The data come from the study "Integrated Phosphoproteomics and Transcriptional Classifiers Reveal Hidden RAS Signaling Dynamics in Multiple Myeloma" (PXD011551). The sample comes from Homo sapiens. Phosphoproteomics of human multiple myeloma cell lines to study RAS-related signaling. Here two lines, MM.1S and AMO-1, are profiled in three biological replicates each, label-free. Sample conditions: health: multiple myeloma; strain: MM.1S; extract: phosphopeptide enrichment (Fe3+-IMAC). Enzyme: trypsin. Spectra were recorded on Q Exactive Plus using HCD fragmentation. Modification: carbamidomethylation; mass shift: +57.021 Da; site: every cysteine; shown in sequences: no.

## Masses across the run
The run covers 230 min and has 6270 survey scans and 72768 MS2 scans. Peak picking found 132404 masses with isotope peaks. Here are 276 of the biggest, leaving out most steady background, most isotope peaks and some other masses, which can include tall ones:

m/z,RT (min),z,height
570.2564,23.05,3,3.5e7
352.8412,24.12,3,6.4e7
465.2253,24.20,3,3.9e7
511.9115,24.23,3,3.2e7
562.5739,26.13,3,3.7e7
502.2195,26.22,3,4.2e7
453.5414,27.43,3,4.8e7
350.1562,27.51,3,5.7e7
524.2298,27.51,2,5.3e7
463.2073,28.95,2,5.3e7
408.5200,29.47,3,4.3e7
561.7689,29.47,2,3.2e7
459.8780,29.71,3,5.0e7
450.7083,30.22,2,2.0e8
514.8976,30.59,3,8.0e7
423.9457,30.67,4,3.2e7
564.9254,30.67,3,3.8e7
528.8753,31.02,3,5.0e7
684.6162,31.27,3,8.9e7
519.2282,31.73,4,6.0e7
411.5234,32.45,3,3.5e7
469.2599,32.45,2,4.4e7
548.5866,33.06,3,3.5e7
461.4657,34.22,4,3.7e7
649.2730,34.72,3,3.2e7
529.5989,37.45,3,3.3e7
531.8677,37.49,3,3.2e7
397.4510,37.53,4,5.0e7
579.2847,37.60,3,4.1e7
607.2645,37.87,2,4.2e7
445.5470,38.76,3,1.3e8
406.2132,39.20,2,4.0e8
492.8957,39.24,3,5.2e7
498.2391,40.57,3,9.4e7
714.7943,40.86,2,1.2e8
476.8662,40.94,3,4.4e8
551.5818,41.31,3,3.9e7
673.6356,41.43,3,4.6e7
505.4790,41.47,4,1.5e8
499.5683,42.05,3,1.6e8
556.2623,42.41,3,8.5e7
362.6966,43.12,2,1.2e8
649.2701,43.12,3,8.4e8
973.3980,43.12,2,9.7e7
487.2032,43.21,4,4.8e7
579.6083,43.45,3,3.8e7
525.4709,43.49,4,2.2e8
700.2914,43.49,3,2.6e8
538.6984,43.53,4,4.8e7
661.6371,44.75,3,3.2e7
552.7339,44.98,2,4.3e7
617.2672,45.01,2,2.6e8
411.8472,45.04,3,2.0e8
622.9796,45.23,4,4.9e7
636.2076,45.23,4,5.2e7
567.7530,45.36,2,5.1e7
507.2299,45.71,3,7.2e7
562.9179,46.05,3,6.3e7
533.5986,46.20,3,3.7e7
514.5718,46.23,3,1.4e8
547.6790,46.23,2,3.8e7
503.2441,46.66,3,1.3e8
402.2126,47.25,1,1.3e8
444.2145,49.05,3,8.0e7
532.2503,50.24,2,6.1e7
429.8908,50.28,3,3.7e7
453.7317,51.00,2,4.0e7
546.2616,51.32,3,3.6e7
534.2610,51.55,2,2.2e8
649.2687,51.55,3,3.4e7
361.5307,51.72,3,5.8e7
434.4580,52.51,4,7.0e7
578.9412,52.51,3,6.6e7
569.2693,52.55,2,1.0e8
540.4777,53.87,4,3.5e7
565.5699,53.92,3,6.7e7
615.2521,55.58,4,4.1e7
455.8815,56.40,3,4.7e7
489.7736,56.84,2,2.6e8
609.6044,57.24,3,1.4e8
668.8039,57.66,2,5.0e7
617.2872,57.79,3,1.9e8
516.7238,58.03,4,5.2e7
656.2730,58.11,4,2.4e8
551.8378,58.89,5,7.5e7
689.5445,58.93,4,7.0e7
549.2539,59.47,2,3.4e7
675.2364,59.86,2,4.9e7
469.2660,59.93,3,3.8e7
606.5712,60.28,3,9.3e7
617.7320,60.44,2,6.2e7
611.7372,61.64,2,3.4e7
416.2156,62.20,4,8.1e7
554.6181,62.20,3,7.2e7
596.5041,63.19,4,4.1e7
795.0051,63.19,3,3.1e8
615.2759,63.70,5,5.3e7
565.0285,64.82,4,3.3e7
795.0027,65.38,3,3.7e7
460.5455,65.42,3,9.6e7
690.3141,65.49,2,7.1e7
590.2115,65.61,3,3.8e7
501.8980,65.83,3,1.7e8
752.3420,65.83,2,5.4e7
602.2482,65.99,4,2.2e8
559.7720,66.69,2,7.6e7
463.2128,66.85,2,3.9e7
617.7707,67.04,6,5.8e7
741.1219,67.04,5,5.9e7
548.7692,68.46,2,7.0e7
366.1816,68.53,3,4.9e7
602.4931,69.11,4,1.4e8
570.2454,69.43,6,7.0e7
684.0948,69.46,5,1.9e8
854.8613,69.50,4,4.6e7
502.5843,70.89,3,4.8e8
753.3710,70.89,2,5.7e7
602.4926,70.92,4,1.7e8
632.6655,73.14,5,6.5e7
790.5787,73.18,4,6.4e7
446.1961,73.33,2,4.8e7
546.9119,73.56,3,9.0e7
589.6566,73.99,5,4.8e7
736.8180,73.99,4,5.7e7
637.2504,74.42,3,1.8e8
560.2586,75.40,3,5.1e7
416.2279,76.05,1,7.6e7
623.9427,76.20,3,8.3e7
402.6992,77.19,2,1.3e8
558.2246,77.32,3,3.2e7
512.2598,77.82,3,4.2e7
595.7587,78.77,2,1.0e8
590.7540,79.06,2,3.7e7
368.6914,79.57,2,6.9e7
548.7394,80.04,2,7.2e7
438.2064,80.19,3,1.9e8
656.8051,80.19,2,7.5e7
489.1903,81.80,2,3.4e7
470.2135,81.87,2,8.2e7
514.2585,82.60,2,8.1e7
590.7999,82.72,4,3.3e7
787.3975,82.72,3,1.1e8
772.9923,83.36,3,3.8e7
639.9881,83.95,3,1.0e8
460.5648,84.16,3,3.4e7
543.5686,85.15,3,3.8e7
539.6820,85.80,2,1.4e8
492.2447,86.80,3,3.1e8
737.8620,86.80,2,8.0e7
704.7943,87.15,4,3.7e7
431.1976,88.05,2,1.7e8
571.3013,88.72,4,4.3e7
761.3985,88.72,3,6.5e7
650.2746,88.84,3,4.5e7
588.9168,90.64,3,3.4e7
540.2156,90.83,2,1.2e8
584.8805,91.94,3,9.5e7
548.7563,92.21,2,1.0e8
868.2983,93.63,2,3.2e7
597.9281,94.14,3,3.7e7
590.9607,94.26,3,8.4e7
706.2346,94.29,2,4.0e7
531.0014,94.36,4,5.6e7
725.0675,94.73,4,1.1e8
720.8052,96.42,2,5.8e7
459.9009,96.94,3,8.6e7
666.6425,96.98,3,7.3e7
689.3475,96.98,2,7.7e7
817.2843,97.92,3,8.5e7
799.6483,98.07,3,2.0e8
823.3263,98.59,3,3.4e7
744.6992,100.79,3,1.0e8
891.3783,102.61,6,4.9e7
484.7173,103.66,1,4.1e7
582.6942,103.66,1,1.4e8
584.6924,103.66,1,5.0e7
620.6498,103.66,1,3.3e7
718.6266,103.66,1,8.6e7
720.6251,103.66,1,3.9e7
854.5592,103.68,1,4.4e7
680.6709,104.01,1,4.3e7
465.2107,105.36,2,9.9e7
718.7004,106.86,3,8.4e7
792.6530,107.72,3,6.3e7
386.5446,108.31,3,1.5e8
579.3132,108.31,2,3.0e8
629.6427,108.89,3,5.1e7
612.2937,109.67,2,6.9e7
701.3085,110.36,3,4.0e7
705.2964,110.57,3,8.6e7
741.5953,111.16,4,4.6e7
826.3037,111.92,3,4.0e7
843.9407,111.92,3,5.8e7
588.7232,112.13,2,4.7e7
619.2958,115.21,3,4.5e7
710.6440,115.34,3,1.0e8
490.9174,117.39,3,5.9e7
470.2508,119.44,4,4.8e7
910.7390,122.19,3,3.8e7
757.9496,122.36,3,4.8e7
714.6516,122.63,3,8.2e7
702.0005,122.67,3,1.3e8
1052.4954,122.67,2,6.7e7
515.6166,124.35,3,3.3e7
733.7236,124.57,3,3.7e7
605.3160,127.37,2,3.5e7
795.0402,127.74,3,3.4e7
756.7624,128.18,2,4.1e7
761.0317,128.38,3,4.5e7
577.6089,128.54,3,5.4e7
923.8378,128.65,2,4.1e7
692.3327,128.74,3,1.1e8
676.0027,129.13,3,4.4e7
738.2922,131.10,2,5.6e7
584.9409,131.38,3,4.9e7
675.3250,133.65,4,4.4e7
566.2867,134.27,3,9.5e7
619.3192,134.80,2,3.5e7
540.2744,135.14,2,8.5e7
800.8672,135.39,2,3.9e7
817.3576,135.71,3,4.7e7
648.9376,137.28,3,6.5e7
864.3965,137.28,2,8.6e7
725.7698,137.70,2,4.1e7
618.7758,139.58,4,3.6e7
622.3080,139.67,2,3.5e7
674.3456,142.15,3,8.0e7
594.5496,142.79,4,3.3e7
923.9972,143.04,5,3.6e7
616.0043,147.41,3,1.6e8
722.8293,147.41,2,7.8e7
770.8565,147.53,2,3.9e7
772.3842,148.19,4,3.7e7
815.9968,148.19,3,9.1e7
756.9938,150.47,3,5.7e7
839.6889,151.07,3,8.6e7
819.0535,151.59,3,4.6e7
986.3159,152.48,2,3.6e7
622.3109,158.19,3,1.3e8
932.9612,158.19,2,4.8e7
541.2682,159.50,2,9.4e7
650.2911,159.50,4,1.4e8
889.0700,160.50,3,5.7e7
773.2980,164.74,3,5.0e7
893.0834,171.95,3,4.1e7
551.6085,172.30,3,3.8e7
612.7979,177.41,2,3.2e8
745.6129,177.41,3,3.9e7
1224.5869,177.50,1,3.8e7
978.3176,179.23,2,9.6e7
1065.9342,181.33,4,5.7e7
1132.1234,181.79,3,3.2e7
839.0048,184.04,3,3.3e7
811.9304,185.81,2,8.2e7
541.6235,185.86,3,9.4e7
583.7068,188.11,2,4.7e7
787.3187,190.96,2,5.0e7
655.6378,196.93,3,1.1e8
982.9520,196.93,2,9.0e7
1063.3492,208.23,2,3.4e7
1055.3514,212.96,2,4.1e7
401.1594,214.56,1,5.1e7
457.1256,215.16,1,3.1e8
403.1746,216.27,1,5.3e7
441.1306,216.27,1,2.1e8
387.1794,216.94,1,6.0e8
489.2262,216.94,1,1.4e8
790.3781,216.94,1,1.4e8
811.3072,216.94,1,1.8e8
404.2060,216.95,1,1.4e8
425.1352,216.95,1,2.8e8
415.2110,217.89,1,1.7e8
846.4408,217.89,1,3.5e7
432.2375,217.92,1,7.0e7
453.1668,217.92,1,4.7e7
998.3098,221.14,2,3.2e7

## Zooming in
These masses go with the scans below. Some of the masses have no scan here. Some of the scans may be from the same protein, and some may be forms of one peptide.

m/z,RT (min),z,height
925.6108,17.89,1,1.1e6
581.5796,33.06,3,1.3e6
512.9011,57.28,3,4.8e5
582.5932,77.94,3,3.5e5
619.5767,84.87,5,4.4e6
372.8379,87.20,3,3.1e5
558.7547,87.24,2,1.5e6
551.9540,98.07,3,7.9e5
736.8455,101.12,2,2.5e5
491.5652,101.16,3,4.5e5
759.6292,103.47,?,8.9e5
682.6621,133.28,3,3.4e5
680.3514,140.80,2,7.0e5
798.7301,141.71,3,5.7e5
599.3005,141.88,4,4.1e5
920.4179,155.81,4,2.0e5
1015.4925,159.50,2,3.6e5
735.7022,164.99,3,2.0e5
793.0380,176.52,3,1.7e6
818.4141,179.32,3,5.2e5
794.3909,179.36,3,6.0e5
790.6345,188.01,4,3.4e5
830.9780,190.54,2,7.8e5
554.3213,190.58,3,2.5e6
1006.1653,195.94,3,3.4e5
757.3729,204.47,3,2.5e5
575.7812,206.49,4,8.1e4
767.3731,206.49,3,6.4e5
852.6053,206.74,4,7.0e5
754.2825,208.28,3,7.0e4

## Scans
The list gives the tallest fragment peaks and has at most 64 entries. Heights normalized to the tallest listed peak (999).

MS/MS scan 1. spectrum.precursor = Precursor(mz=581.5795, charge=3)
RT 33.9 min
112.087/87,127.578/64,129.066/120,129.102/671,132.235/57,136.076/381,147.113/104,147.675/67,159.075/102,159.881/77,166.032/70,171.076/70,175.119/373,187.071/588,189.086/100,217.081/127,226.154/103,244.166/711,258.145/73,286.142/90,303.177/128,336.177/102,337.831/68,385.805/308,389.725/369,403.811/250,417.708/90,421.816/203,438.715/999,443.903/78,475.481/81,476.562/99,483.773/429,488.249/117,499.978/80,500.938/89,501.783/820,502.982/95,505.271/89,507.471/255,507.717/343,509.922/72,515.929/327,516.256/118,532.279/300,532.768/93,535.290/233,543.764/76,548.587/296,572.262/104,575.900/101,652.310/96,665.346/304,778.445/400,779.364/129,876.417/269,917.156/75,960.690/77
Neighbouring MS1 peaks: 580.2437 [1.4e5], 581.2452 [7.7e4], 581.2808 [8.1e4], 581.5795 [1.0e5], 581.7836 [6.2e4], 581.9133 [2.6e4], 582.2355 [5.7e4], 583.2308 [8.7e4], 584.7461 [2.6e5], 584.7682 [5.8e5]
Candidates: no peptide assigned

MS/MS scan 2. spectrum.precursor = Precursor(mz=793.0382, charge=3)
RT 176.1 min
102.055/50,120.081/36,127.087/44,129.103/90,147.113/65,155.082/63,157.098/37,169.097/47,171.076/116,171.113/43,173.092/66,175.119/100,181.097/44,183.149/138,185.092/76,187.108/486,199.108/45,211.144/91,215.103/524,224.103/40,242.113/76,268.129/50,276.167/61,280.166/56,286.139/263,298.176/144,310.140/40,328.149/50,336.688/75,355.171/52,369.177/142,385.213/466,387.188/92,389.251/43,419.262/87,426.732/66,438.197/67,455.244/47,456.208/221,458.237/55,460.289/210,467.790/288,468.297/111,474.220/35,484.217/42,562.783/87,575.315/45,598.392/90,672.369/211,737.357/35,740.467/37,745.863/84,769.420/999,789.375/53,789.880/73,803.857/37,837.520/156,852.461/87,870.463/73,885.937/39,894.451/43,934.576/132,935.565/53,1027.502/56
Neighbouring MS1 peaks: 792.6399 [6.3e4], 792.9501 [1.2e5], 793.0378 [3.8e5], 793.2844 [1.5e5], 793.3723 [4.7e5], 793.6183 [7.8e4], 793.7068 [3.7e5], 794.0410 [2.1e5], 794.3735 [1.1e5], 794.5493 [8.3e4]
Candidates:
1. DVATSPISPTENNTT[+79.9663]PPDALTR (0.40)
2. DVATSPIS[+79.9663]PTENNTTPPDALTR (0.30)
3. DVATSPISPTENNT[+79.9663]TPPDALTR (0.15)
4. DVATSPISPT[+79.9663]ENNTTPPDALTR (0.15)
Source protein: Serine/threonine-protein kinase PAK 1 (PAK1, Q13153)
Annotation (top candidate):
mz,ion
175.119,y1
276.167,y2
389.251,y3
460.289,y4
575.315,y5
672.369,y6
336.688,y6 2+
769.420,y7
385.213,y7 2+
803.857,y14 2+
215.103,b2
286.139,b3
387.188,b4
474.220,b5
852.461,y8-H3PO4
426.732,y8-H3PO4 2+
268.129,b3-H2O
369.177,b4-H2O
456.208,b5-H2O
187.108,a2
155.082,internal AT-H2O
157.098,internal SP-CO
171.113,internal VA
173.092,internal AT
181.097,internal PT-H2O
183.149,internal PI-CO
185.092,internal SP
199.108,internal PT
211.144,internal PI
280.166,internal SPI-H2O
298.176,internal SPI
310.140,internal PPD
328.149,internal PTE
102.055,imm. E

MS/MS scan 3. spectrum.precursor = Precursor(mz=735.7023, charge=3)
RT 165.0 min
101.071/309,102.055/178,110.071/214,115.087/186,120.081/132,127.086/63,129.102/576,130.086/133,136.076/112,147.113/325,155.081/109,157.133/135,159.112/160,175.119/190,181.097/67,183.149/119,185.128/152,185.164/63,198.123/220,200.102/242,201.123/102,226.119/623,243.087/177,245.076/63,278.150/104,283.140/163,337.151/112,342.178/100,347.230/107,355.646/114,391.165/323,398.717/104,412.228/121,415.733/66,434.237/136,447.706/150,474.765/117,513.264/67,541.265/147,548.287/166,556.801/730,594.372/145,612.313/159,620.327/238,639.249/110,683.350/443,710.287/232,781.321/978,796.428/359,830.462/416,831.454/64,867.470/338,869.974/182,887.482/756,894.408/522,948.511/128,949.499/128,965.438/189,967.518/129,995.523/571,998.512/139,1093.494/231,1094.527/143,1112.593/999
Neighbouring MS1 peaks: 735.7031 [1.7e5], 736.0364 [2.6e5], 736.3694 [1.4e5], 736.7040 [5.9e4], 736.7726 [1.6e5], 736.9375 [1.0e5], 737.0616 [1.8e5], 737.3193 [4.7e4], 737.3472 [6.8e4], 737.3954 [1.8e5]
Candidates:
1. RS[+79.9663]VSEAALAQPQGPLGTDSLK (0.50)
2. RSVS[+79.9663]EAALAQPQGPLGTDSLK (0.50)
Source protein: Hormone-sensitive lipase (LIPE, Q05469)
Annotation (top candidate):
mz,ion
147.113,y1
347.230,y3
620.327,y6
830.462,y8
415.733,y8 2+
887.482,y9
1112.593,y11
556.801,y11 2+
639.249,b5
710.287,b6
355.646,b6 2+
781.321,b7
391.165,b7 2+
894.408,b8
447.706,b8 2+
965.438,b9
1093.494,b10
129.102,y1-H2O
130.086,y1-NH3
998.512,y10-NH3
548.287,y11-NH3 2+
412.228,b4-H3PO4
612.313,b6-H3PO4
683.350,b7-H3PO4
342.178,b7-H3PO4 2+
796.428,b8-H3PO4
398.717,b8-H3PO4 2+
867.470,b9-H3PO4
434.237,b9-H3PO4 2+
995.523,b10-H3PO4
127.086,internal GP-CO
155.081,internal GP
157.133,internal AL-CO
185.128,internal AL
198.123,internal QP-CO
200.102,internal AQ
201.123,internal SL
226.119,internal QP
283.140,internal PQG
101.071,imm. Q
102.055,imm. E

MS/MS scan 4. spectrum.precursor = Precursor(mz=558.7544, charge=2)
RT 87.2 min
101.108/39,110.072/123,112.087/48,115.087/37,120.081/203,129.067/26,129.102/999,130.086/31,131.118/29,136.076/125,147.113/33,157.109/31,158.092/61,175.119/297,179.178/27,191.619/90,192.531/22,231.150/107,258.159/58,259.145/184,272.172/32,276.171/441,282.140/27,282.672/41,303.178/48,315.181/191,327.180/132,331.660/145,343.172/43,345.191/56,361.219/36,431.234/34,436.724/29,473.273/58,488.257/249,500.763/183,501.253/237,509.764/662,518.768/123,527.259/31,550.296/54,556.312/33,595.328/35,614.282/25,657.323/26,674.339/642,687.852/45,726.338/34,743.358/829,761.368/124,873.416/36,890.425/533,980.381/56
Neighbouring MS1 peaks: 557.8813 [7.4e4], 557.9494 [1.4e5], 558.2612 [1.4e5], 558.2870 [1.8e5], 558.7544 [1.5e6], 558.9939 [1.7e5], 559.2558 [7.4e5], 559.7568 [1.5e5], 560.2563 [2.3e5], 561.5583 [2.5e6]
Candidates:
1. KFS[+79.9663]WGQQR (0.99)
Source protein: Ubiquitin carboxyl-terminal hydrolase 20 (USP20, Q9Y2K6)
Annotation:
mz,ion
175.119,y1
303.178,y2
431.234,y3
488.257,y4
674.339,y5
276.171,b2
157.109,y1-H2O
158.092,y1-NH3
743.358,y6-H3PO4
890.425,y7-H3PO4
258.159,b2-H2O
259.145,b2-NH3
345.191,b3-H3PO4
101.108,a1
509.764,p-H3PO4 2+
112.087,imm. R-NH3
120.081,imm. F

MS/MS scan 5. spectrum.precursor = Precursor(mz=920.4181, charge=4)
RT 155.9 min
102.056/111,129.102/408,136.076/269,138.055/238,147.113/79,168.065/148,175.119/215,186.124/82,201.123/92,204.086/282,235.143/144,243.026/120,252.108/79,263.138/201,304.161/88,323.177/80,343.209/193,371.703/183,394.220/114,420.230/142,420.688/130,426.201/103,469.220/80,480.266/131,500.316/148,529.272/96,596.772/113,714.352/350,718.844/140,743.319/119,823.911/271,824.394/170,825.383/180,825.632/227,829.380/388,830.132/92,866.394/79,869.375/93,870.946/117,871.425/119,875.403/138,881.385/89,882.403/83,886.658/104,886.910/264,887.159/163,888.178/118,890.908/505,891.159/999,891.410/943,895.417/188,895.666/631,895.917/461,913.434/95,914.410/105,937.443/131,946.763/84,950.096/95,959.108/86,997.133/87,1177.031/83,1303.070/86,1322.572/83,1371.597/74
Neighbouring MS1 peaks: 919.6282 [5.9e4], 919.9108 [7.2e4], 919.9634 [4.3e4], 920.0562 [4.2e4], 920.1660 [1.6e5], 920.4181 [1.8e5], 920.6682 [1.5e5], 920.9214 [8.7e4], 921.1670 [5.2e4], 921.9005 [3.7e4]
Candidates:
1. GPRT[+79.9663]PPGPPPPDDDEDDPVPLPVSGDKEEDAPHR selected as M+1 (0.90)
Source protein: Protein virilizer homolog (VIRMA, Q69YN4)
Annotation:
mz,ion
175.119,y1
480.266,y4
718.844,y13 2+
823.911,y15 2+
1322.572,y24 2+
914.410,y25 3+
946.763,y26 3+
743.319,b7
420.688,b8 2+
937.443,b9
469.220,b9 2+
394.220,b4-H3PO4
323.177,b7-H3PO4 2+
371.703,b8-H3PO4 2+
420.230,b9-H3PO4 2+
869.375,b17-H3PO4 2+
895.666,p-H3PO4 4+
102.056,imm. E
895.917,p-H3PO4 4+ isotope

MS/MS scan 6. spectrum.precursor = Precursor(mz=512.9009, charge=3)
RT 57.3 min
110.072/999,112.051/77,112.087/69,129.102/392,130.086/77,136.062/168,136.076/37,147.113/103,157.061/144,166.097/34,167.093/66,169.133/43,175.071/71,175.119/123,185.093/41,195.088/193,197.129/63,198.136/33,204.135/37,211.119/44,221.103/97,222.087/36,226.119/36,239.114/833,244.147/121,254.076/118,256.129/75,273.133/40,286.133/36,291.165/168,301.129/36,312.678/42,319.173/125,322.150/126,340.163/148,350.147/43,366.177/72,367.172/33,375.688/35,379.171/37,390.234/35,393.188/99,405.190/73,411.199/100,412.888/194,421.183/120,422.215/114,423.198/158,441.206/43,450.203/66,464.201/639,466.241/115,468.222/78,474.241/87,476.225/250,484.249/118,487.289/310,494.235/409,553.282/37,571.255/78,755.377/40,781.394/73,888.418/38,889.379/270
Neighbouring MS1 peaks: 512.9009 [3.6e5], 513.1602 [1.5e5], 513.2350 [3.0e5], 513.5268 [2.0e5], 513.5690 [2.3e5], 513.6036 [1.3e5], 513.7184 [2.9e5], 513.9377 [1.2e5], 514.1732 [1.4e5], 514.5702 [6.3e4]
Candidates:
1. DS[+79.9663]SGNKIMHPVSGK (0.60)
2. DSS[+79.9663]GNKIMHPVSGK (0.40)
Source protein: ADP-ribose pyrophosphatase, mitochondrial (NUDT9, Q9BW91)
Annotation (top candidate):
mz,ion
147.113,y1
204.135,y2
291.165,y3
390.234,y4
487.289,y5
244.147,y5 2+
312.678,y6 2+
755.377,y7
129.102,y1-H2O
130.086,y1-NH3
571.255,b6-H3PO4
110.072,imm. H

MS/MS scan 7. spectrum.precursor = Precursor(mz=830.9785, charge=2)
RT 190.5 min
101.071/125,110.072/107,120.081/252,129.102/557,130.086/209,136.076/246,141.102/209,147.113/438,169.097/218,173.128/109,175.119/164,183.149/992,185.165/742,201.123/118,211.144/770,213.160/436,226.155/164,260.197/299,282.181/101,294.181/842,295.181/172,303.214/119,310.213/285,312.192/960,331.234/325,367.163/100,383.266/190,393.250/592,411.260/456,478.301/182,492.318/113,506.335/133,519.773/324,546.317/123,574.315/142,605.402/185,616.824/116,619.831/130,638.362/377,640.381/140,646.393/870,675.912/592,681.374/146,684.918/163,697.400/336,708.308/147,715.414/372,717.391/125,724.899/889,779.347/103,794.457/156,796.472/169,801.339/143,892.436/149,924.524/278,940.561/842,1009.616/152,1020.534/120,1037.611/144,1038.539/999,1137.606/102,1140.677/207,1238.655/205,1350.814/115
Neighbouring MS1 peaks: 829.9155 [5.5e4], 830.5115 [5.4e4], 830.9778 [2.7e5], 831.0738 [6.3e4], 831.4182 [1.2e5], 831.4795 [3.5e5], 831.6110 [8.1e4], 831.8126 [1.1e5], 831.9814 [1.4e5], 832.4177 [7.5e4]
Candidates:
1. VLPITVPKS[+79.9663]PAFALK (0.99)
Source protein: Targeting protein for Xklp2 (TPX2, Q9ULW0)
Annotation:
mz,ion
147.113,y1
260.197,y2
331.234,y3
478.301,y4
646.393,y6
1038.539,y9
519.773,y9 2+
1137.606,y10
1238.655,y11
619.831,y11 2+
724.899,y13 2+
213.160,b2
310.213,b3
129.102,y1-H2O
130.086,y1-NH3
715.414,y7-H3PO4
940.561,y9-H3PO4
1020.534,y9-H2O
1140.677,y11-H3PO4
1350.814,y13-H3PO4
675.912,y13-H3PO4 2+
506.335,b5-H2O
605.402,b6-H2O
185.165,a2
141.102,internal PA-CO
169.097,internal PA
173.128,internal TV-CO
183.149,internal LP-CO
201.123,internal TV
211.144,internal LP
226.155,internal PK
294.181,internal PIT-H2O
312.192,internal PIT
411.260,internal PITV
708.308,internal PKS[+79.9663]PAF
120.081,imm. F

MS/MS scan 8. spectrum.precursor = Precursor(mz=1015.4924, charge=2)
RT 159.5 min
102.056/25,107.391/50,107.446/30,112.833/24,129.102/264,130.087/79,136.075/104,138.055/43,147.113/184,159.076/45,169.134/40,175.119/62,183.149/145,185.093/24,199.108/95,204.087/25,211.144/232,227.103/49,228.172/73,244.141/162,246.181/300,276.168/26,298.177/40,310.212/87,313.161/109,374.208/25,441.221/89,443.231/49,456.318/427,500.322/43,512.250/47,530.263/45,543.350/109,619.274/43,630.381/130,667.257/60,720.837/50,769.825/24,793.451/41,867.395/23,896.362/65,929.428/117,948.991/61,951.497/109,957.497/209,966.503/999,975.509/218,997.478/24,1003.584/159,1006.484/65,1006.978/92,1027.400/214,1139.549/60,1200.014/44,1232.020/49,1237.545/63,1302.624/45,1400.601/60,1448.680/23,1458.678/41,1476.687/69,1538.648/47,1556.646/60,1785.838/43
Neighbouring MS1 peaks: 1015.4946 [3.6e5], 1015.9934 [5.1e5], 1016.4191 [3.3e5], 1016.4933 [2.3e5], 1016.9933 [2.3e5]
Candidates:
1. RSS[+79.9663]QGATQMPLYSSPIVK (0.80)
2. RS[+79.9663]SQGATQMPLYSSPIVK (0.15)
Source protein: Hormone-sensitive lipase (LIPE, Q05469)
Annotation (top candidate):
mz,ion
147.113,y1
246.181,y2
456.318,y4
543.350,y5
630.381,y6
793.451,y7
1003.584,y9
244.141,b2
667.257,b6
896.362,b8
1027.400,b9
1237.545,b11
619.274,b11 2+
1400.601,b12
129.102,y1-H2O
130.087,y1-NH3
228.172,y2-H2O
313.161,b3-H3PO4
441.221,b4-H3PO4
929.428,b9-H3PO4
1302.624,b12-H3PO4
1476.687,b14-H3PO4
1556.646,b14-H2O
966.503,p-H3PO4 2+
1006.484,p-H2O 2+
1006.978,p-NH3 2+
183.149,internal PL-CO
185.093,internal SP
211.144,internal PL
298.177,internal SPI
310.212,internal PIV
374.208,internal PLY
136.075,imm. Y

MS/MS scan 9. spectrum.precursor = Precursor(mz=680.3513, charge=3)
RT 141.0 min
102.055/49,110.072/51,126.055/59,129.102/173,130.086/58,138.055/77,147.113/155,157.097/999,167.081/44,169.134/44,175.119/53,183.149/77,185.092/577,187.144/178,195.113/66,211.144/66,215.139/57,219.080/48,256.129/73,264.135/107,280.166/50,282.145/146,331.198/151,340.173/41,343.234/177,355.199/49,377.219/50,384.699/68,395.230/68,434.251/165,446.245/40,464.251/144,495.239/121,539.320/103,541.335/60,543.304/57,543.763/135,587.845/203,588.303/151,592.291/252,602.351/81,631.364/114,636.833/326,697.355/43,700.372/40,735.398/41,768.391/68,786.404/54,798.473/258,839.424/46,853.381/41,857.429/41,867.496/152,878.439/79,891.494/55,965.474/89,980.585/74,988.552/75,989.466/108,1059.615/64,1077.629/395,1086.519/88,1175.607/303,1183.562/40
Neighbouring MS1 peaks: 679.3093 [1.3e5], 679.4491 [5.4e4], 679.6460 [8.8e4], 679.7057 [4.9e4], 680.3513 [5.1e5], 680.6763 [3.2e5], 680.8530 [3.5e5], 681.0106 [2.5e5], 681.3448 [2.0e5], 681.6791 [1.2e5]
Candidates: unassigned

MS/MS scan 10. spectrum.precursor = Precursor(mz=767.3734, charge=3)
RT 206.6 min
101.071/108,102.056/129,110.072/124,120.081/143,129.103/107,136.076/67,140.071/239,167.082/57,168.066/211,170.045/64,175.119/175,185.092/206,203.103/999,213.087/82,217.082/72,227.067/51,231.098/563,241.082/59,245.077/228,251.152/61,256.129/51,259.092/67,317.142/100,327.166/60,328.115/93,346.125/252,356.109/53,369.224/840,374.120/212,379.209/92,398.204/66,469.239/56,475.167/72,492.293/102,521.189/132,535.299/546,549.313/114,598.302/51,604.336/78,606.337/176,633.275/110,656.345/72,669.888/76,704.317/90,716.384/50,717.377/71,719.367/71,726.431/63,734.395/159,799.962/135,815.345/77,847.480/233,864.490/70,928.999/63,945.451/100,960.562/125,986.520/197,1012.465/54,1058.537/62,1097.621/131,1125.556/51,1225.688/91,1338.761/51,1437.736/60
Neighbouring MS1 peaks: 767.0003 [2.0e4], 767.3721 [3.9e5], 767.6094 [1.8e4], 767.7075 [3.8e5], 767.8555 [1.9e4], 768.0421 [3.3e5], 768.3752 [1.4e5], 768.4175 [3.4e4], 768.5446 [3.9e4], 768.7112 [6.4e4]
Candidates:
1. TEDEEFLIQHLLQAPS[+79.9663]PPR (0.99)
Source protein: Proline-rich protein 12 (PRR12, Q9ULL5)
Annotation:
mz,ion
175.119,y1
369.224,y3
633.275,y5
317.142,y5 2+
704.317,y6
945.451,y8
1058.537,y9
598.302,y10 2+
231.098,b2
346.125,b3
475.167,b4
535.299,y5-H3PO4
606.337,y6-H3PO4
734.395,y7-H3PO4
815.345,y7-NH3
847.480,y8-H3PO4
960.562,y9-H3PO4
1097.621,y10-H3PO4
549.313,y10-H3PO4 2+
1225.688,y11-H3PO4
1338.761,y12-H3PO4
669.888,y12-H3PO4 2+
726.431,y13-H3PO4 2+
799.962,y14-H3PO4 2+
864.490,y15-H3PO4 2+
928.999,y16-H3PO4 2+
986.520,y17-H3PO4 2+
213.087,b2-H2O
328.115,b3-H2O
203.103,a2
217.082,internal ED-CO
227.067,internal ED-H2O
241.082,internal EE-H2O
245.077,internal ED
251.152,internal HL
259.092,internal EE
356.109,internal EDE-H2O
374.120,internal EDE
379.209,internal IQH
492.293,internal LIQH
521.189,internal DEEF
101.071,imm. Q
102.056,imm. E
110.072,imm. H
120.081,imm. F

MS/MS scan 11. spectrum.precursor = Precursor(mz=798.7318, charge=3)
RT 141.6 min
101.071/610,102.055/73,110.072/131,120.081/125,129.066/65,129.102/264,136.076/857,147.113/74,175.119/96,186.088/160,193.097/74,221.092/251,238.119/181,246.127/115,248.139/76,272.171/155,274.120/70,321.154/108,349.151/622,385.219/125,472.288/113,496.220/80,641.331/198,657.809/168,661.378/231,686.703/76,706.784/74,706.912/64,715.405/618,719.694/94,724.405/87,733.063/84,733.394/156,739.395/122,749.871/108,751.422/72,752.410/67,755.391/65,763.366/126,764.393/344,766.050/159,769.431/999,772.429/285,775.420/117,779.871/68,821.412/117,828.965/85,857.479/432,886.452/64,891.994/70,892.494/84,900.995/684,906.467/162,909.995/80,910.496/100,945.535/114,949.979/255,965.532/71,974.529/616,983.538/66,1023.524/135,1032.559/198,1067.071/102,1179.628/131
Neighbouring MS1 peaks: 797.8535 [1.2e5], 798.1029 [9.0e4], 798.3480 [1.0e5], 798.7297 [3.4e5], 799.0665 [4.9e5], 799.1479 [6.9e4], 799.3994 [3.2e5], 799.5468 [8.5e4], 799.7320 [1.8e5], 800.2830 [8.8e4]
Candidates:
1. YGQFSGLNPGGRPIT[+79.9663]PPRNSAK (0.90)
Source protein: Serine/threonine-protein phosphatase PP1-alpha catalytic subunit (PPP1CA, P62136)
Annotation:
mz,ion
147.113,y1
769.431,y7
385.219,y7 2+
764.393,y14 2+
821.412,y15 2+
906.467,y17 2+
949.979,y18 2+
1023.524,y19 2+
221.092,b2
349.151,b3
496.220,b4
129.102,y1-H2O
751.422,y7-H2O
752.410,y7-NH3
715.405,y14-H3PO4 2+
755.391,y14-H2O 2+
772.429,y15-H3PO4 2+
828.965,y16-H3PO4 2+
857.479,y17-H3PO4 2+
900.995,y18-H3PO4 2+
974.529,y19-H3PO4 2+
1067.071,y21-H3PO4 2+
657.809,b13-NH3 2+
193.097,a2
321.154,a3
186.088,internal GQ
101.071,imm. Q
120.081,imm. F
136.076,imm. Y

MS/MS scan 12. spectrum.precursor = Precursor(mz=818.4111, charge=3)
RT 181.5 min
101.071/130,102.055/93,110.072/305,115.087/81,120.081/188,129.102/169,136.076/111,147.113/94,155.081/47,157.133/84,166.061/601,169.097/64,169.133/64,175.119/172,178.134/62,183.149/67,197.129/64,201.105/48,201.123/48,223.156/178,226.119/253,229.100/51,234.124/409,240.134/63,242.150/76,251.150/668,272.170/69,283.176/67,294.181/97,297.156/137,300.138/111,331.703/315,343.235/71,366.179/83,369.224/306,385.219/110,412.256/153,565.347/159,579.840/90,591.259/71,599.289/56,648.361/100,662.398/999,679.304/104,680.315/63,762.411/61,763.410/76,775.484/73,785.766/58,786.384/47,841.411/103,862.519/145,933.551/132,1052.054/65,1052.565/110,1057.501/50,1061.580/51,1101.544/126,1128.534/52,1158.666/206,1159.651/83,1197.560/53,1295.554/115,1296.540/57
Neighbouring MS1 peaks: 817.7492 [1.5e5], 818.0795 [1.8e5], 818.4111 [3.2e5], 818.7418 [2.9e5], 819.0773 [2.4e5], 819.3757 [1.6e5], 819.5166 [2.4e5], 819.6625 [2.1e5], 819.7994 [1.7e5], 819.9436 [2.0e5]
Candidates:
1. VERPPSPFS[+79.9663]M[+15.9949]APQASLPPVPPR (0.55)
2. VERPPS[+79.9663]PFSM[+15.9949]APQASLPPVPPR (0.40)
Source protein: E3 ubiquitin-protein ligase CBL (CBL, P22681)
Annotation (top candidate):
mz,ion
175.119,y1
272.170,y2
369.224,y3
565.347,y5
283.176,y5 2+
662.398,y6
331.703,y6 2+
775.484,y7
862.519,y8
933.551,y9
1158.666,y11
579.840,y11 2+
385.219,b3
763.410,b7
1295.554,b11
599.289,b11-H3PO4 2+
201.123,a2
294.181,internal PPV
297.156,internal APQ
101.071,imm. Q
102.055,imm. E
120.081,imm. F

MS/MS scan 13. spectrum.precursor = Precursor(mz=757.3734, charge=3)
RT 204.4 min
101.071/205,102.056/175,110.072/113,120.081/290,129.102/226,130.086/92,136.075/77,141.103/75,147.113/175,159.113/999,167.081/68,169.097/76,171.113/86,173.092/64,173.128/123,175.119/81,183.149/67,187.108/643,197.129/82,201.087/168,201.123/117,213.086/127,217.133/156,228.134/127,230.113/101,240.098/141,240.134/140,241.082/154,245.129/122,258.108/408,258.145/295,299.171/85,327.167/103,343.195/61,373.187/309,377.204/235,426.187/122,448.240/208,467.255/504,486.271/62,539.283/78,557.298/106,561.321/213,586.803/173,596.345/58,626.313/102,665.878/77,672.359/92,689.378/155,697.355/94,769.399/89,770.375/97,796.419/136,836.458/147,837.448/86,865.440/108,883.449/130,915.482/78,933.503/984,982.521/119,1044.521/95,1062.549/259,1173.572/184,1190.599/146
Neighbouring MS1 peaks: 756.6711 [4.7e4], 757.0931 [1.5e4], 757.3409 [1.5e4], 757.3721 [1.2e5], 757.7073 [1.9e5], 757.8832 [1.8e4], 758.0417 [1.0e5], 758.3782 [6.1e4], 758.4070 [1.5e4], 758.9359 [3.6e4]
Candidates:
1. SVAEGLSGS[+79.9663]LVQEPFQLATEK (0.55)
2. SVAEGLS[+79.9663]GSLVQEPFQLATEK (0.40)
Source protein: Targeting protein for Xklp2 (TPX2, Q9ULW0)
Annotation (top candidate):
mz,ion
147.113,y1
377.204,y3
448.240,y4
561.321,y5
689.378,y6
836.458,y7
933.503,y8
467.255,y8 2+
1062.549,y9
1190.599,y10
187.108,b2
258.145,b3
557.298,b6
129.102,y1-H2O
130.086,y1-NH3
672.359,y6-NH3
915.482,y8-H2O
1044.521,y9-H2O
1173.572,y10-NH3
586.803,y10-H2O 2+
169.097,b2-H2O
240.134,b3-H2O
539.283,b6-H2O
626.313,b7-H2O
770.375,b9-H3PO4
883.449,b10-H3PO4
982.521,b11-H3PO4
159.113,a2
171.113,internal VA
173.092,internal AT
173.128,internal LS-CO
201.087,internal AE
201.123,internal LS
217.133,internal PF-CO
228.134,internal VQ
230.113,internal QE-CO
240.098,internal QE-H2O
245.129,internal PF
258.108,internal QE
373.187,internal PFQ
486.271,internal PFQL
101.071,imm. Q
102.056,imm. E
120.081,imm. F

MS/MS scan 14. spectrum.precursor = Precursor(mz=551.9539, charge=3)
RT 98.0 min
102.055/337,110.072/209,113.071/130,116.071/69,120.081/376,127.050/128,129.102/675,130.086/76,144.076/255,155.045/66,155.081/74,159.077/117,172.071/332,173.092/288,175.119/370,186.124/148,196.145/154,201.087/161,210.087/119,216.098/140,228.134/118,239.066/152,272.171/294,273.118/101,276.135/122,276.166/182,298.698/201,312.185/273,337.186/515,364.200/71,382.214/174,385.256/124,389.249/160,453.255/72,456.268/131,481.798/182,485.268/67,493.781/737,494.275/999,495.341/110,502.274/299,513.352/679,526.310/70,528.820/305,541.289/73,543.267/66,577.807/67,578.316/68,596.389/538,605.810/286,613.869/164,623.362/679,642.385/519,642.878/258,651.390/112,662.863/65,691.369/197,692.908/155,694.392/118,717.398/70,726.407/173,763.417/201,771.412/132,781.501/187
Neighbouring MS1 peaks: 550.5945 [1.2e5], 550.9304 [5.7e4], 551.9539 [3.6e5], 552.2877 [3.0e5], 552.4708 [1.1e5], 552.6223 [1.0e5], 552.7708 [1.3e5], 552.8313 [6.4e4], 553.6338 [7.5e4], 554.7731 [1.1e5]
Candidates:
1. NGTGGLFQGKT[+79.9663]PLRK (0.99)
Source protein: Targeting protein for Xklp2 (TPX2, Q9ULW0)
Annotation:
mz,ion
513.352,y4
577.807,y9 2+
662.863,y11 2+
691.369,y12 2+
172.071,b2
273.118,b3
129.102,y1-H2O
130.086,y1-NH3
495.341,y4-H2O
596.389,y5-H3PO4
298.698,y5-H3PO4 2+
781.501,y7-H3PO4
528.820,y9-H3PO4 2+
613.869,y11-H3PO4 2+
642.385,y12-H3PO4 2+
692.908,y13-H3PO4 2+
155.045,b2-NH3
144.076,a2
216.098,internal GTG
228.134,internal GGL
120.081,imm. F

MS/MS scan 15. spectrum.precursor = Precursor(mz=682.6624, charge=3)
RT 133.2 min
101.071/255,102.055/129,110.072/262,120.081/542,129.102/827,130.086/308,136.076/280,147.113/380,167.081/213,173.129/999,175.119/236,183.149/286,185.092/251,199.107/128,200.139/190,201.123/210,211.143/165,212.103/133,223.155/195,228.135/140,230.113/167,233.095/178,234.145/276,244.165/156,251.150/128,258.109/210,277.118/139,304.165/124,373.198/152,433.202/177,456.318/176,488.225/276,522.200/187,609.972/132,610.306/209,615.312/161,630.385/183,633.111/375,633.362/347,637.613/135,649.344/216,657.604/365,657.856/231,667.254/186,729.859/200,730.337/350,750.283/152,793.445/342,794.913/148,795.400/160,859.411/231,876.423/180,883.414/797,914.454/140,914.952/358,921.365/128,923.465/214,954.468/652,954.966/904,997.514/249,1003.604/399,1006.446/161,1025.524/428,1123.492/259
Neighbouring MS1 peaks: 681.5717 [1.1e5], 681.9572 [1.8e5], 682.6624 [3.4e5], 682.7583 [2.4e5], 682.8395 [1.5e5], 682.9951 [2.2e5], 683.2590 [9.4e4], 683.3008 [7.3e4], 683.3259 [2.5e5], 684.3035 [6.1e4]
Candidates:
1. RSS[+79.9663]QGATQM[+15.9949]PLYSSPIVK (0.45)
2. RS[+79.9663]SQGATQM[+15.9949]PLYSSPIVK (0.40)
3. RSSQGAT[+79.9663]QM[+15.9949]PLYSSPIVK (0.05)
Source protein: Hormone-sensitive lipase (LIPE, Q05469)
Annotation (top candidate):
mz,ion
147.113,y1
456.318,y4
630.385,y6
793.445,y7
667.254,b6
522.200,b9 2+
129.102,y1-H2O
130.086,y1-NH3
101.071,imm. Q
136.076,imm. Y

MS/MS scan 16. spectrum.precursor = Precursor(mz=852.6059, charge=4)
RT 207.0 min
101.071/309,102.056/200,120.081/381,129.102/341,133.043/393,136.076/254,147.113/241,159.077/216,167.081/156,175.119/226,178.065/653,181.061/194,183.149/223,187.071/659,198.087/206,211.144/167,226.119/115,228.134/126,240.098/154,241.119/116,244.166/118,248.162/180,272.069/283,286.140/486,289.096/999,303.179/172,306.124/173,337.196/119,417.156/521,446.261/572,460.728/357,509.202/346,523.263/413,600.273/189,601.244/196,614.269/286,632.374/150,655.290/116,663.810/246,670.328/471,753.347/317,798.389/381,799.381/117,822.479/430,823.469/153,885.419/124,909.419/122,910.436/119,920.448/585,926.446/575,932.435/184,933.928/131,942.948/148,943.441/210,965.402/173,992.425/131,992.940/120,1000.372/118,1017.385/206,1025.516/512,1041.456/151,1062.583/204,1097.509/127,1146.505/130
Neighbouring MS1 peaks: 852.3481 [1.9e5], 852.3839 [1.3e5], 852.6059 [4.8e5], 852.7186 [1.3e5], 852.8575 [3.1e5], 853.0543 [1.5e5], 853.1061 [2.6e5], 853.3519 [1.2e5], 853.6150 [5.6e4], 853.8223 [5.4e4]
Candidates: none found

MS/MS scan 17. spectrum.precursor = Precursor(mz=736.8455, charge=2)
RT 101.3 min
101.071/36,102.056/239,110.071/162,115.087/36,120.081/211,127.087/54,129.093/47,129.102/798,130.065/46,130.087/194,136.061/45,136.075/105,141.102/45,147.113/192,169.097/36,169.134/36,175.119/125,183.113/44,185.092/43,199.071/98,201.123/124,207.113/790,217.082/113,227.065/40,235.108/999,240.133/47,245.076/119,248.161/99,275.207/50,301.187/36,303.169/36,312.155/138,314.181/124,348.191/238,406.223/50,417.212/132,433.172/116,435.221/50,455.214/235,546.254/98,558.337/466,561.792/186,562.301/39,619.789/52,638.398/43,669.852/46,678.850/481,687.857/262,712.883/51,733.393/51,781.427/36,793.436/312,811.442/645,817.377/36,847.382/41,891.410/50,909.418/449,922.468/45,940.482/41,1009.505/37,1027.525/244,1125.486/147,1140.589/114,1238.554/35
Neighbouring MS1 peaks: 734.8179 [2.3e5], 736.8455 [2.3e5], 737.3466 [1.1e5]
Candidates:
1. SFLSEPSS[+79.9663]PGRTK (0.98)
Source protein: Protein virilizer homolog (VIRMA, Q69YN4)
Annotation:
mz,ion
147.113,y1
248.161,y2
558.337,y5
909.418,y8
455.214,y8 2+
1125.486,y10
1238.554,y11
619.789,y11 2+
235.108,b2
348.191,b3
435.221,b4
129.102,y1-H2O
130.087,y1-NH3
314.181,y6-H3PO4 2+
811.442,y8-H3PO4
891.410,y8-H2O
406.223,y8-H3PO4 2+
940.482,y9-H3PO4
1027.525,y10-H3PO4
1140.589,y11-H3PO4
417.212,b4-H2O
546.254,b5-H2O
817.377,b8-H3PO4
207.113,a2
687.857,p-H3PO4 2+
183.113,internal LS-H2O
185.092,internal PS
199.071,internal SE-H2O
201.123,internal LS
217.082,internal SE
102.056,imm. E
120.081,imm. F

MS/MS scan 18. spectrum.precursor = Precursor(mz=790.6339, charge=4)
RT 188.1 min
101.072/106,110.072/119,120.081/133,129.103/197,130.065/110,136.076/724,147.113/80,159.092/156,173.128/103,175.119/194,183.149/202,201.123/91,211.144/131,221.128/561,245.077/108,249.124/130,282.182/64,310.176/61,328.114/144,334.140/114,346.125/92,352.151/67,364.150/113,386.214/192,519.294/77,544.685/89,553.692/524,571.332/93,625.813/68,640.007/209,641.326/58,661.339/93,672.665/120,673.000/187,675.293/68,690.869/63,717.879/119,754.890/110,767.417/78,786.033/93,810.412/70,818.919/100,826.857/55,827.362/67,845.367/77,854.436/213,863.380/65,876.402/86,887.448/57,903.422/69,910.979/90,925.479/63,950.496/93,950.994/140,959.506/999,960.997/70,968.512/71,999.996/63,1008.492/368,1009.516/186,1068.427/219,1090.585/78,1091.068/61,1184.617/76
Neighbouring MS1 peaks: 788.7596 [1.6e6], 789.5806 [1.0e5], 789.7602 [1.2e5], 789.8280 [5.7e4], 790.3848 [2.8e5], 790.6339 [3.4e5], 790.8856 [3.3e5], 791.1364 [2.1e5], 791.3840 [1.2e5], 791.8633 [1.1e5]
Candidates:
1. TFDETVSTYVPLAQQVEDFHKRT[+79.9663]PNR selected as M+1 (0.99)
Source protein: Targeting protein for Xklp2 (TPX2, Q9ULW0)
Annotation:
mz,ion
175.119,y1
386.214,y3
903.422,y14 2+
1008.492,y16 2+
672.665,y16 3+
249.124,b2
364.150,b3
519.294,y8-H3PO4 2+
641.326,y10-H3PO4 2+
754.890,y12-H3PO4 2+
818.919,y13-H3PO4 2+
854.436,y14-H3PO4 2+
910.979,y15-H3PO4 2+
959.506,y16-H3PO4 2+
1184.617,y20-H3PO4 2+
675.293,b6-H2O
863.380,b8-H2O
221.128,a2
173.128,internal TV-CO
183.149,internal PL-CO
201.123,internal TV
211.144,internal PL
245.077,internal DE
282.182,internal PLA
328.114,internal DET-H2O
334.140,internal STY-H2O
346.125,internal DET
352.151,internal STY
101.072,imm. Q
110.072,imm. H
120.081,imm. F
136.076,imm. Y
673.000,y16 3+ isotope

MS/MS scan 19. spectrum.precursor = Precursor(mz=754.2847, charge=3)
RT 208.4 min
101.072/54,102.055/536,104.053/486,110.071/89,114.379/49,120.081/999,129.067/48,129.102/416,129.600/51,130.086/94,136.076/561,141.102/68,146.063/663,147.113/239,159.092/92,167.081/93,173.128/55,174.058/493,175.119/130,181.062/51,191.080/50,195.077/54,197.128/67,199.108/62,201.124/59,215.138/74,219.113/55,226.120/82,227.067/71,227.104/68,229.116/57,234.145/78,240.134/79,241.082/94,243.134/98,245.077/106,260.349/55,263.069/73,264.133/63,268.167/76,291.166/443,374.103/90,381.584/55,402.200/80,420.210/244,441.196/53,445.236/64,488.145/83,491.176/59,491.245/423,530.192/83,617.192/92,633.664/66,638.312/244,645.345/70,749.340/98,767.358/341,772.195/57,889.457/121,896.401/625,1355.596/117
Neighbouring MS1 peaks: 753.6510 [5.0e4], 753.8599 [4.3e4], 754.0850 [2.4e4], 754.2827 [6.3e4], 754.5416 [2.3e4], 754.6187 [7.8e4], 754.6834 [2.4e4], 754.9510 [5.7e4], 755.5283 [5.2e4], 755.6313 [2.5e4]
Candidates:
1. [+42.0106]-MEDM[+15.9949]NEYS[+79.9663]NIEEFAEGSK (0.90)
2. [+42.0106]-MEDM[+15.9949]NEY[+79.9663]SNIEEFAEGSK (0.05)
Source protein: Heterogeneous nuclear ribonucleoprotein D-like (HNRNPDL, O14979)
Annotation (top candidate):
mz,ion
147.113,y1
234.145,y2
291.166,y3
420.210,y4
491.245,y5
638.312,y6
767.358,y7
896.401,y8
174.058,b1
129.102,y1-H2O
130.086,y1-NH3
402.200,y4-H2O
749.340,y7-H2O
146.063,a1
215.138,internal IE-CO
219.113,internal FA
227.067,internal ED-H2O
243.134,internal IE
245.077,internal ED
263.069,internal DM[+15.9949]
102.055,imm. E
104.053,imm. M
120.081,imm. F
136.076,imm. Y

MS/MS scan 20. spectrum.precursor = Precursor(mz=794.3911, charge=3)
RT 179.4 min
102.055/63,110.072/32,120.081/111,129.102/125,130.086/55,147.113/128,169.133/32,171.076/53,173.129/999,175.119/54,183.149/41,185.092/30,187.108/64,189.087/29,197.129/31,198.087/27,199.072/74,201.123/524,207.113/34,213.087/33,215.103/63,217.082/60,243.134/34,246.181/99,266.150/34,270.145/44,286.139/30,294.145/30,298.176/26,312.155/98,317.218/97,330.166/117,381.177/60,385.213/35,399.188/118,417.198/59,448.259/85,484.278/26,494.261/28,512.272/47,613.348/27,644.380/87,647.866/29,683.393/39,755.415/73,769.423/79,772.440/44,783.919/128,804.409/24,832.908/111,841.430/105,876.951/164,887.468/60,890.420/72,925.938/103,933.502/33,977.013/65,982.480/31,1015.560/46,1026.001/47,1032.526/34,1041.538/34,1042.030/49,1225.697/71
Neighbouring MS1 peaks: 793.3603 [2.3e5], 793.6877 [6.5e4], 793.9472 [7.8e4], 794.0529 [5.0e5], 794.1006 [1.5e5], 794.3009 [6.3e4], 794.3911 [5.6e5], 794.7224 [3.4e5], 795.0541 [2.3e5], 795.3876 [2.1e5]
Candidates:
1. SLESLADGGSAS[+79.9663]PIKDQPVMAVK selected as M+1 (0.98)
Source protein: Fanconi anemia group E protein (FANCE, Q9HB96)
Annotation:
mz,ion
147.113,y1
246.181,y2
317.218,y3
448.259,y4
644.380,y6
772.440,y7
887.468,y8
1015.560,y9
1225.697,y11
613.348,y11 2+
832.908,y16 2+
890.420,y17 2+
925.938,y18 2+
982.480,y19 2+
1026.001,y20 2+
201.123,b2
330.166,b3
417.198,b4
129.102,y1-H2O
130.086,y1-NH3
755.415,y7-NH3
647.866,y12-H3PO4 2+
783.919,y16-H3PO4 2+
841.430,y17-H3PO4 2+
876.951,y18-H3PO4 2+
977.013,y20-H3PO4 2+
1041.538,y21-H3PO4 2+
312.155,b3-H2O
399.188,b4-H2O
512.272,b5-H2O
173.129,a2
169.133,internal PV-CO
189.087,internal ES-CO
197.129,internal PV
199.072,internal ES-H2O
217.082,internal ES
243.134,internal LE
102.055,imm. E

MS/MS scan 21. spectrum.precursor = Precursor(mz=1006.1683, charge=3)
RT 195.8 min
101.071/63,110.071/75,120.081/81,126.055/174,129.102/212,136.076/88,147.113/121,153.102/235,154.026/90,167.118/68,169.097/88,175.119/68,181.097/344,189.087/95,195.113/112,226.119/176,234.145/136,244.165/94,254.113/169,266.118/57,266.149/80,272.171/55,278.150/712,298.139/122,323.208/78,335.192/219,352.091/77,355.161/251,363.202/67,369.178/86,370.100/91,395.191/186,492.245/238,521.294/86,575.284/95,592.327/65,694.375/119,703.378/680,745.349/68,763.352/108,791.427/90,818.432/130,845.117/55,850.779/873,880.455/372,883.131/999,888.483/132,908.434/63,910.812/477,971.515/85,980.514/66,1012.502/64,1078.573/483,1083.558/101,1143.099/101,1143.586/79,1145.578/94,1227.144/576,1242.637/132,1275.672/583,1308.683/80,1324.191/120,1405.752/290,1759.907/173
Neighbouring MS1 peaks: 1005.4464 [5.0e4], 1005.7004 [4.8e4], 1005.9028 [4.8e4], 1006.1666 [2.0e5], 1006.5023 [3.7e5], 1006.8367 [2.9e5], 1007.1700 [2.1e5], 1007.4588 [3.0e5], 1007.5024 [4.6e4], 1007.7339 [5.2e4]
Candidates:
1. STT[+79.9663]PPPAEPVSLPQEPPKAFSWASVTSK (0.70)
2. S[+79.9663]TTPPPAEPVSLPQEPPKAFSWASVTSK (0.15)
3. something unlisted (0.15)
Source protein: Ras GTPase-activating protein-binding protein 2 (G3BP2, Q9UN86)
Annotation (top candidate):
mz,ion
147.113,y1
234.145,y2
335.192,y3
521.294,y5
592.327,y6
1012.502,y9
1083.558,y10
1308.683,y12
1405.752,y13
703.378,y13 2+
1759.907,y16
880.455,y16 2+
980.514,y18 2+
1078.573,y20 2+
1143.099,y21 2+
1227.144,y23 2+
1275.672,y24 2+
1324.191,y25 2+
883.131,y25 3+
189.087,b2
370.100,b3
129.102,y1-H2O
694.375,y13-H2O 2+
971.515,y18-H2O 2+
352.091,b3-H2O
369.178,b4-H3PO4
763.352,b8-H3PO4
167.118,internal PP-CO
169.097,internal PA
195.113,internal PP
226.119,internal PQ
266.149,internal PPA
298.139,internal PAE
323.208,internal PPK
355.161,internal PQE
363.202,internal PPPA
395.191,internal PPAE
492.245,internal PPPAE
101.071,imm. Q
120.081,imm. F

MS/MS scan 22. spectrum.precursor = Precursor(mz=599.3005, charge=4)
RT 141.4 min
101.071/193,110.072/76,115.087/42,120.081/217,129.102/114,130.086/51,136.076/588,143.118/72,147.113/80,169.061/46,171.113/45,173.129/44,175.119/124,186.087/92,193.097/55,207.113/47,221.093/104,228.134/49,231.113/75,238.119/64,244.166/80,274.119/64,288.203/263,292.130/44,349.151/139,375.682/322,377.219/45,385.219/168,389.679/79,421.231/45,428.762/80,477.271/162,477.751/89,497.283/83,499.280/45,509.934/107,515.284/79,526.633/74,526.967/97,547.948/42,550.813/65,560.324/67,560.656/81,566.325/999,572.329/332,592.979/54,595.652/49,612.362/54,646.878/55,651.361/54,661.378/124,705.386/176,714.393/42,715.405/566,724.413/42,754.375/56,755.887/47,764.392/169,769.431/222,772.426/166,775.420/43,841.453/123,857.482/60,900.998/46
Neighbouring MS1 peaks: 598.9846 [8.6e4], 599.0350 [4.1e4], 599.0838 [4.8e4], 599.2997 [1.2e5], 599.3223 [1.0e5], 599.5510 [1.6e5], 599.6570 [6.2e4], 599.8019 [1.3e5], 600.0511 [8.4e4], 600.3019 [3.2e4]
The same neutral mass as scan 11, in a different charge state and at about the same time. The peaks in common include that scan's b2, b3, y1, y7, y7 2+ and y14 2+.
Candidates:
1. YGQFSGLNPGGRPIT[+79.9663]PPRNSAK (0.90)
Source protein: Serine/threonine-protein phosphatase PP1-alpha catalytic subunit (PPP1CA, P62136)
Annotation:
mz,ion
147.113,y1
769.431,y7
385.219,y7 2+
764.392,y14 2+
509.934,y14 3+
547.948,y15 3+
221.093,b2
349.151,b3
129.102,y1-H2O
130.086,y1-NH3
715.405,y14-H3PO4 2+
755.887,y14-NH3 2+
772.426,y15-H3PO4 2+
857.482,y17-H3PO4 2+
900.998,y18-H3PO4 2+
193.097,a2
274.119,internal FSG-H2O
292.130,internal FSG
101.071,imm. Q
120.081,imm. F
136.076,imm. Y

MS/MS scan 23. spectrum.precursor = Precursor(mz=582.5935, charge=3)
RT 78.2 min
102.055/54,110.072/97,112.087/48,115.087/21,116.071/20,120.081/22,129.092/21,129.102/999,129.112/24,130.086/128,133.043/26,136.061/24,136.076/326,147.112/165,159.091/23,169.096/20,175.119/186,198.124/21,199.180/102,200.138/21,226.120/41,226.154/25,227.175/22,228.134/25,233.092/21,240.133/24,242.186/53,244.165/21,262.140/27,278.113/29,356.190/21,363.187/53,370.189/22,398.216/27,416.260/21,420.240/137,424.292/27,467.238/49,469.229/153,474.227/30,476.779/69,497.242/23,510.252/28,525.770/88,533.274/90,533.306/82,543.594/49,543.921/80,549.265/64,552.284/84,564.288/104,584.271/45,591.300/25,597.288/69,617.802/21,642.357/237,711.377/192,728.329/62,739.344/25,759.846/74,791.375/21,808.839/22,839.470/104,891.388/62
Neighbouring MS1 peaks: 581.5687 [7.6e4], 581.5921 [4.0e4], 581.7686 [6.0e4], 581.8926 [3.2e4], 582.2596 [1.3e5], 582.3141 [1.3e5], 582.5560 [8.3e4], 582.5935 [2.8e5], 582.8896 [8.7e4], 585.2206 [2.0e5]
Candidates:
1. KTS[+79.9663]NSQKYMSFTDK selected as M+1 (0.40)
2. KT[+79.9663]SNSQKYMSFTDK selected as M+1 (0.30)
3. KTSNS[+79.9663]QKYMSFTDK selected as M+1 (0.25)
Source protein: Serine/threonine-protein kinase PAK 1 (PAK1, Q13153)
Annotation (top candidate):
mz,ion
147.112,y1
262.140,y2
363.187,y3
510.252,y4
597.288,y5
728.329,y6
891.388,y7
617.802,y10 2+
808.839,y13 2+
129.102,y1-H2O
130.086,y1-NH3
759.846,y13-H3PO4 2+
120.081,imm. F
136.076,imm. Y

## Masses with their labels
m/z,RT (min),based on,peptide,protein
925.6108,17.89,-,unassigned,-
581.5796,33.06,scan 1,unassigned,-
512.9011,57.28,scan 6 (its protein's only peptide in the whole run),DS[+79.9663]SGNKIMHPVSGK (site uncertain),NUDT9 (rests on one peptide)
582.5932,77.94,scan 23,KTS[+79.9663]NSQKYMSFTDK selected as M+1 (site uncertain),PAK1
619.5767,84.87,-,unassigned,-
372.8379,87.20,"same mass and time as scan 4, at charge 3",KFS[+79.9663]WGQQR,USP20
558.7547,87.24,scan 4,KFS[+79.9663]WGQQR,USP20
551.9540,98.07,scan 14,NGTGGLFQGKT[+79.9663]PLRK,TPX2
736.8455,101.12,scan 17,SFLSEPSS[+79.9663]PGRTK,VIRMA
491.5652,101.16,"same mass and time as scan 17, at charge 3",SFLSEPSS[+79.9663]PGRTK,VIRMA
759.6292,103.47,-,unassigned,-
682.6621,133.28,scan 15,RSS[+79.9663]QGATQM[+15.9949]PLYSSPIVK (site uncertain),LIPE
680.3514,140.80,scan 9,unassigned,-
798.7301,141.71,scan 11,YGQFSGLNPGGRPIT[+79.9663]PPRNSAK,PPP1CA
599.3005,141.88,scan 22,YGQFSGLNPGGRPIT[+79.9663]PPRNSAK,PPP1CA
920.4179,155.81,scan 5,GPRT[+79.9663]PPGPPPPDDDEDDPVPLPVSGDKEEDAPHR selected as M+1,VIRMA
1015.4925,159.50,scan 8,RSS[+79.9663]QGATQMPLYSSPIVK (site uncertain),LIPE
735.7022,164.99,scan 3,RS[+79.9663]VSEAALAQPQGPLGTDSLK (site uncertain),LIPE
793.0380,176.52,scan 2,DVATSPISPTENNTT[+79.9663]PPDALTR (site uncertain),PAK1
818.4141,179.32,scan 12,VERPPSPFS[+79.9663]M[+15.9949]APQASLPPVPPR (site uncertain),CBL
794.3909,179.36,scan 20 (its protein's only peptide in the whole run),SLESLADGGSAS[+79.9663]PIKDQPVMAVK selected as M+1,FANCE (rests on one peptide)
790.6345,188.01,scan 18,TFDETVSTYVPLAQQVEDFHKRT[+79.9663]PNR selected as M+1,TPX2
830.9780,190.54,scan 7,VLPITVPKS[+79.9663]PAFALK,TPX2
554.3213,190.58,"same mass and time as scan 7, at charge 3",VLPITVPKS[+79.9663]PAFALK,TPX2
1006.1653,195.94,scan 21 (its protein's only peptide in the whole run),STT[+79.9663]PPPAEPVSLPQEPPKAFSWASVTSK (site uncertain),G3BP2 (rests on one peptide)
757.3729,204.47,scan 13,SVAEGLSGS[+79.9663]LVQEPFQLATEK (site uncertain),TPX2
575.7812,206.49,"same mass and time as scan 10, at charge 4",TEDEEFLIQHLLQAPS[+79.9663]PPR,PRR12
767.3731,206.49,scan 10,TEDEEFLIQHLLQAPS[+79.9663]PPR,PRR12
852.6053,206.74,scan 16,unassigned,-
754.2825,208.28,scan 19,[+42.0106]-MEDM[+15.9949]NEYS[+79.9663]NIEEFAEGSK (site uncertain),HNRNPDL

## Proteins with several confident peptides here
- Scans 2 and 23: 2 peptides of Serine/threonine-protein kinase PAK 1 (PAK1, Q13153). These scans cover residues 135-148 and 216-237 of its 545 residues.
- Scans 3, 8 and 15: 2 peptides of Hormone-sensitive lipase (LIPE, Q05469). These scans cover residues 852-872 and 949-966 of its 1076 residues.
- Scans 5 and 17: 2 peptides of Protein virilizer homolog (VIRMA, Q69YN4). These scans cover residues 181-214 and 1572-1584 of its 1812 residues.
- Scans 7, 13, 14 and 18: 4 peptides of Targeting protein for Xklp2 (TPX2, Q9ULW0). These scans cover residues 49-63, 316-341, 478-492 and 646-666 of its 747 residues.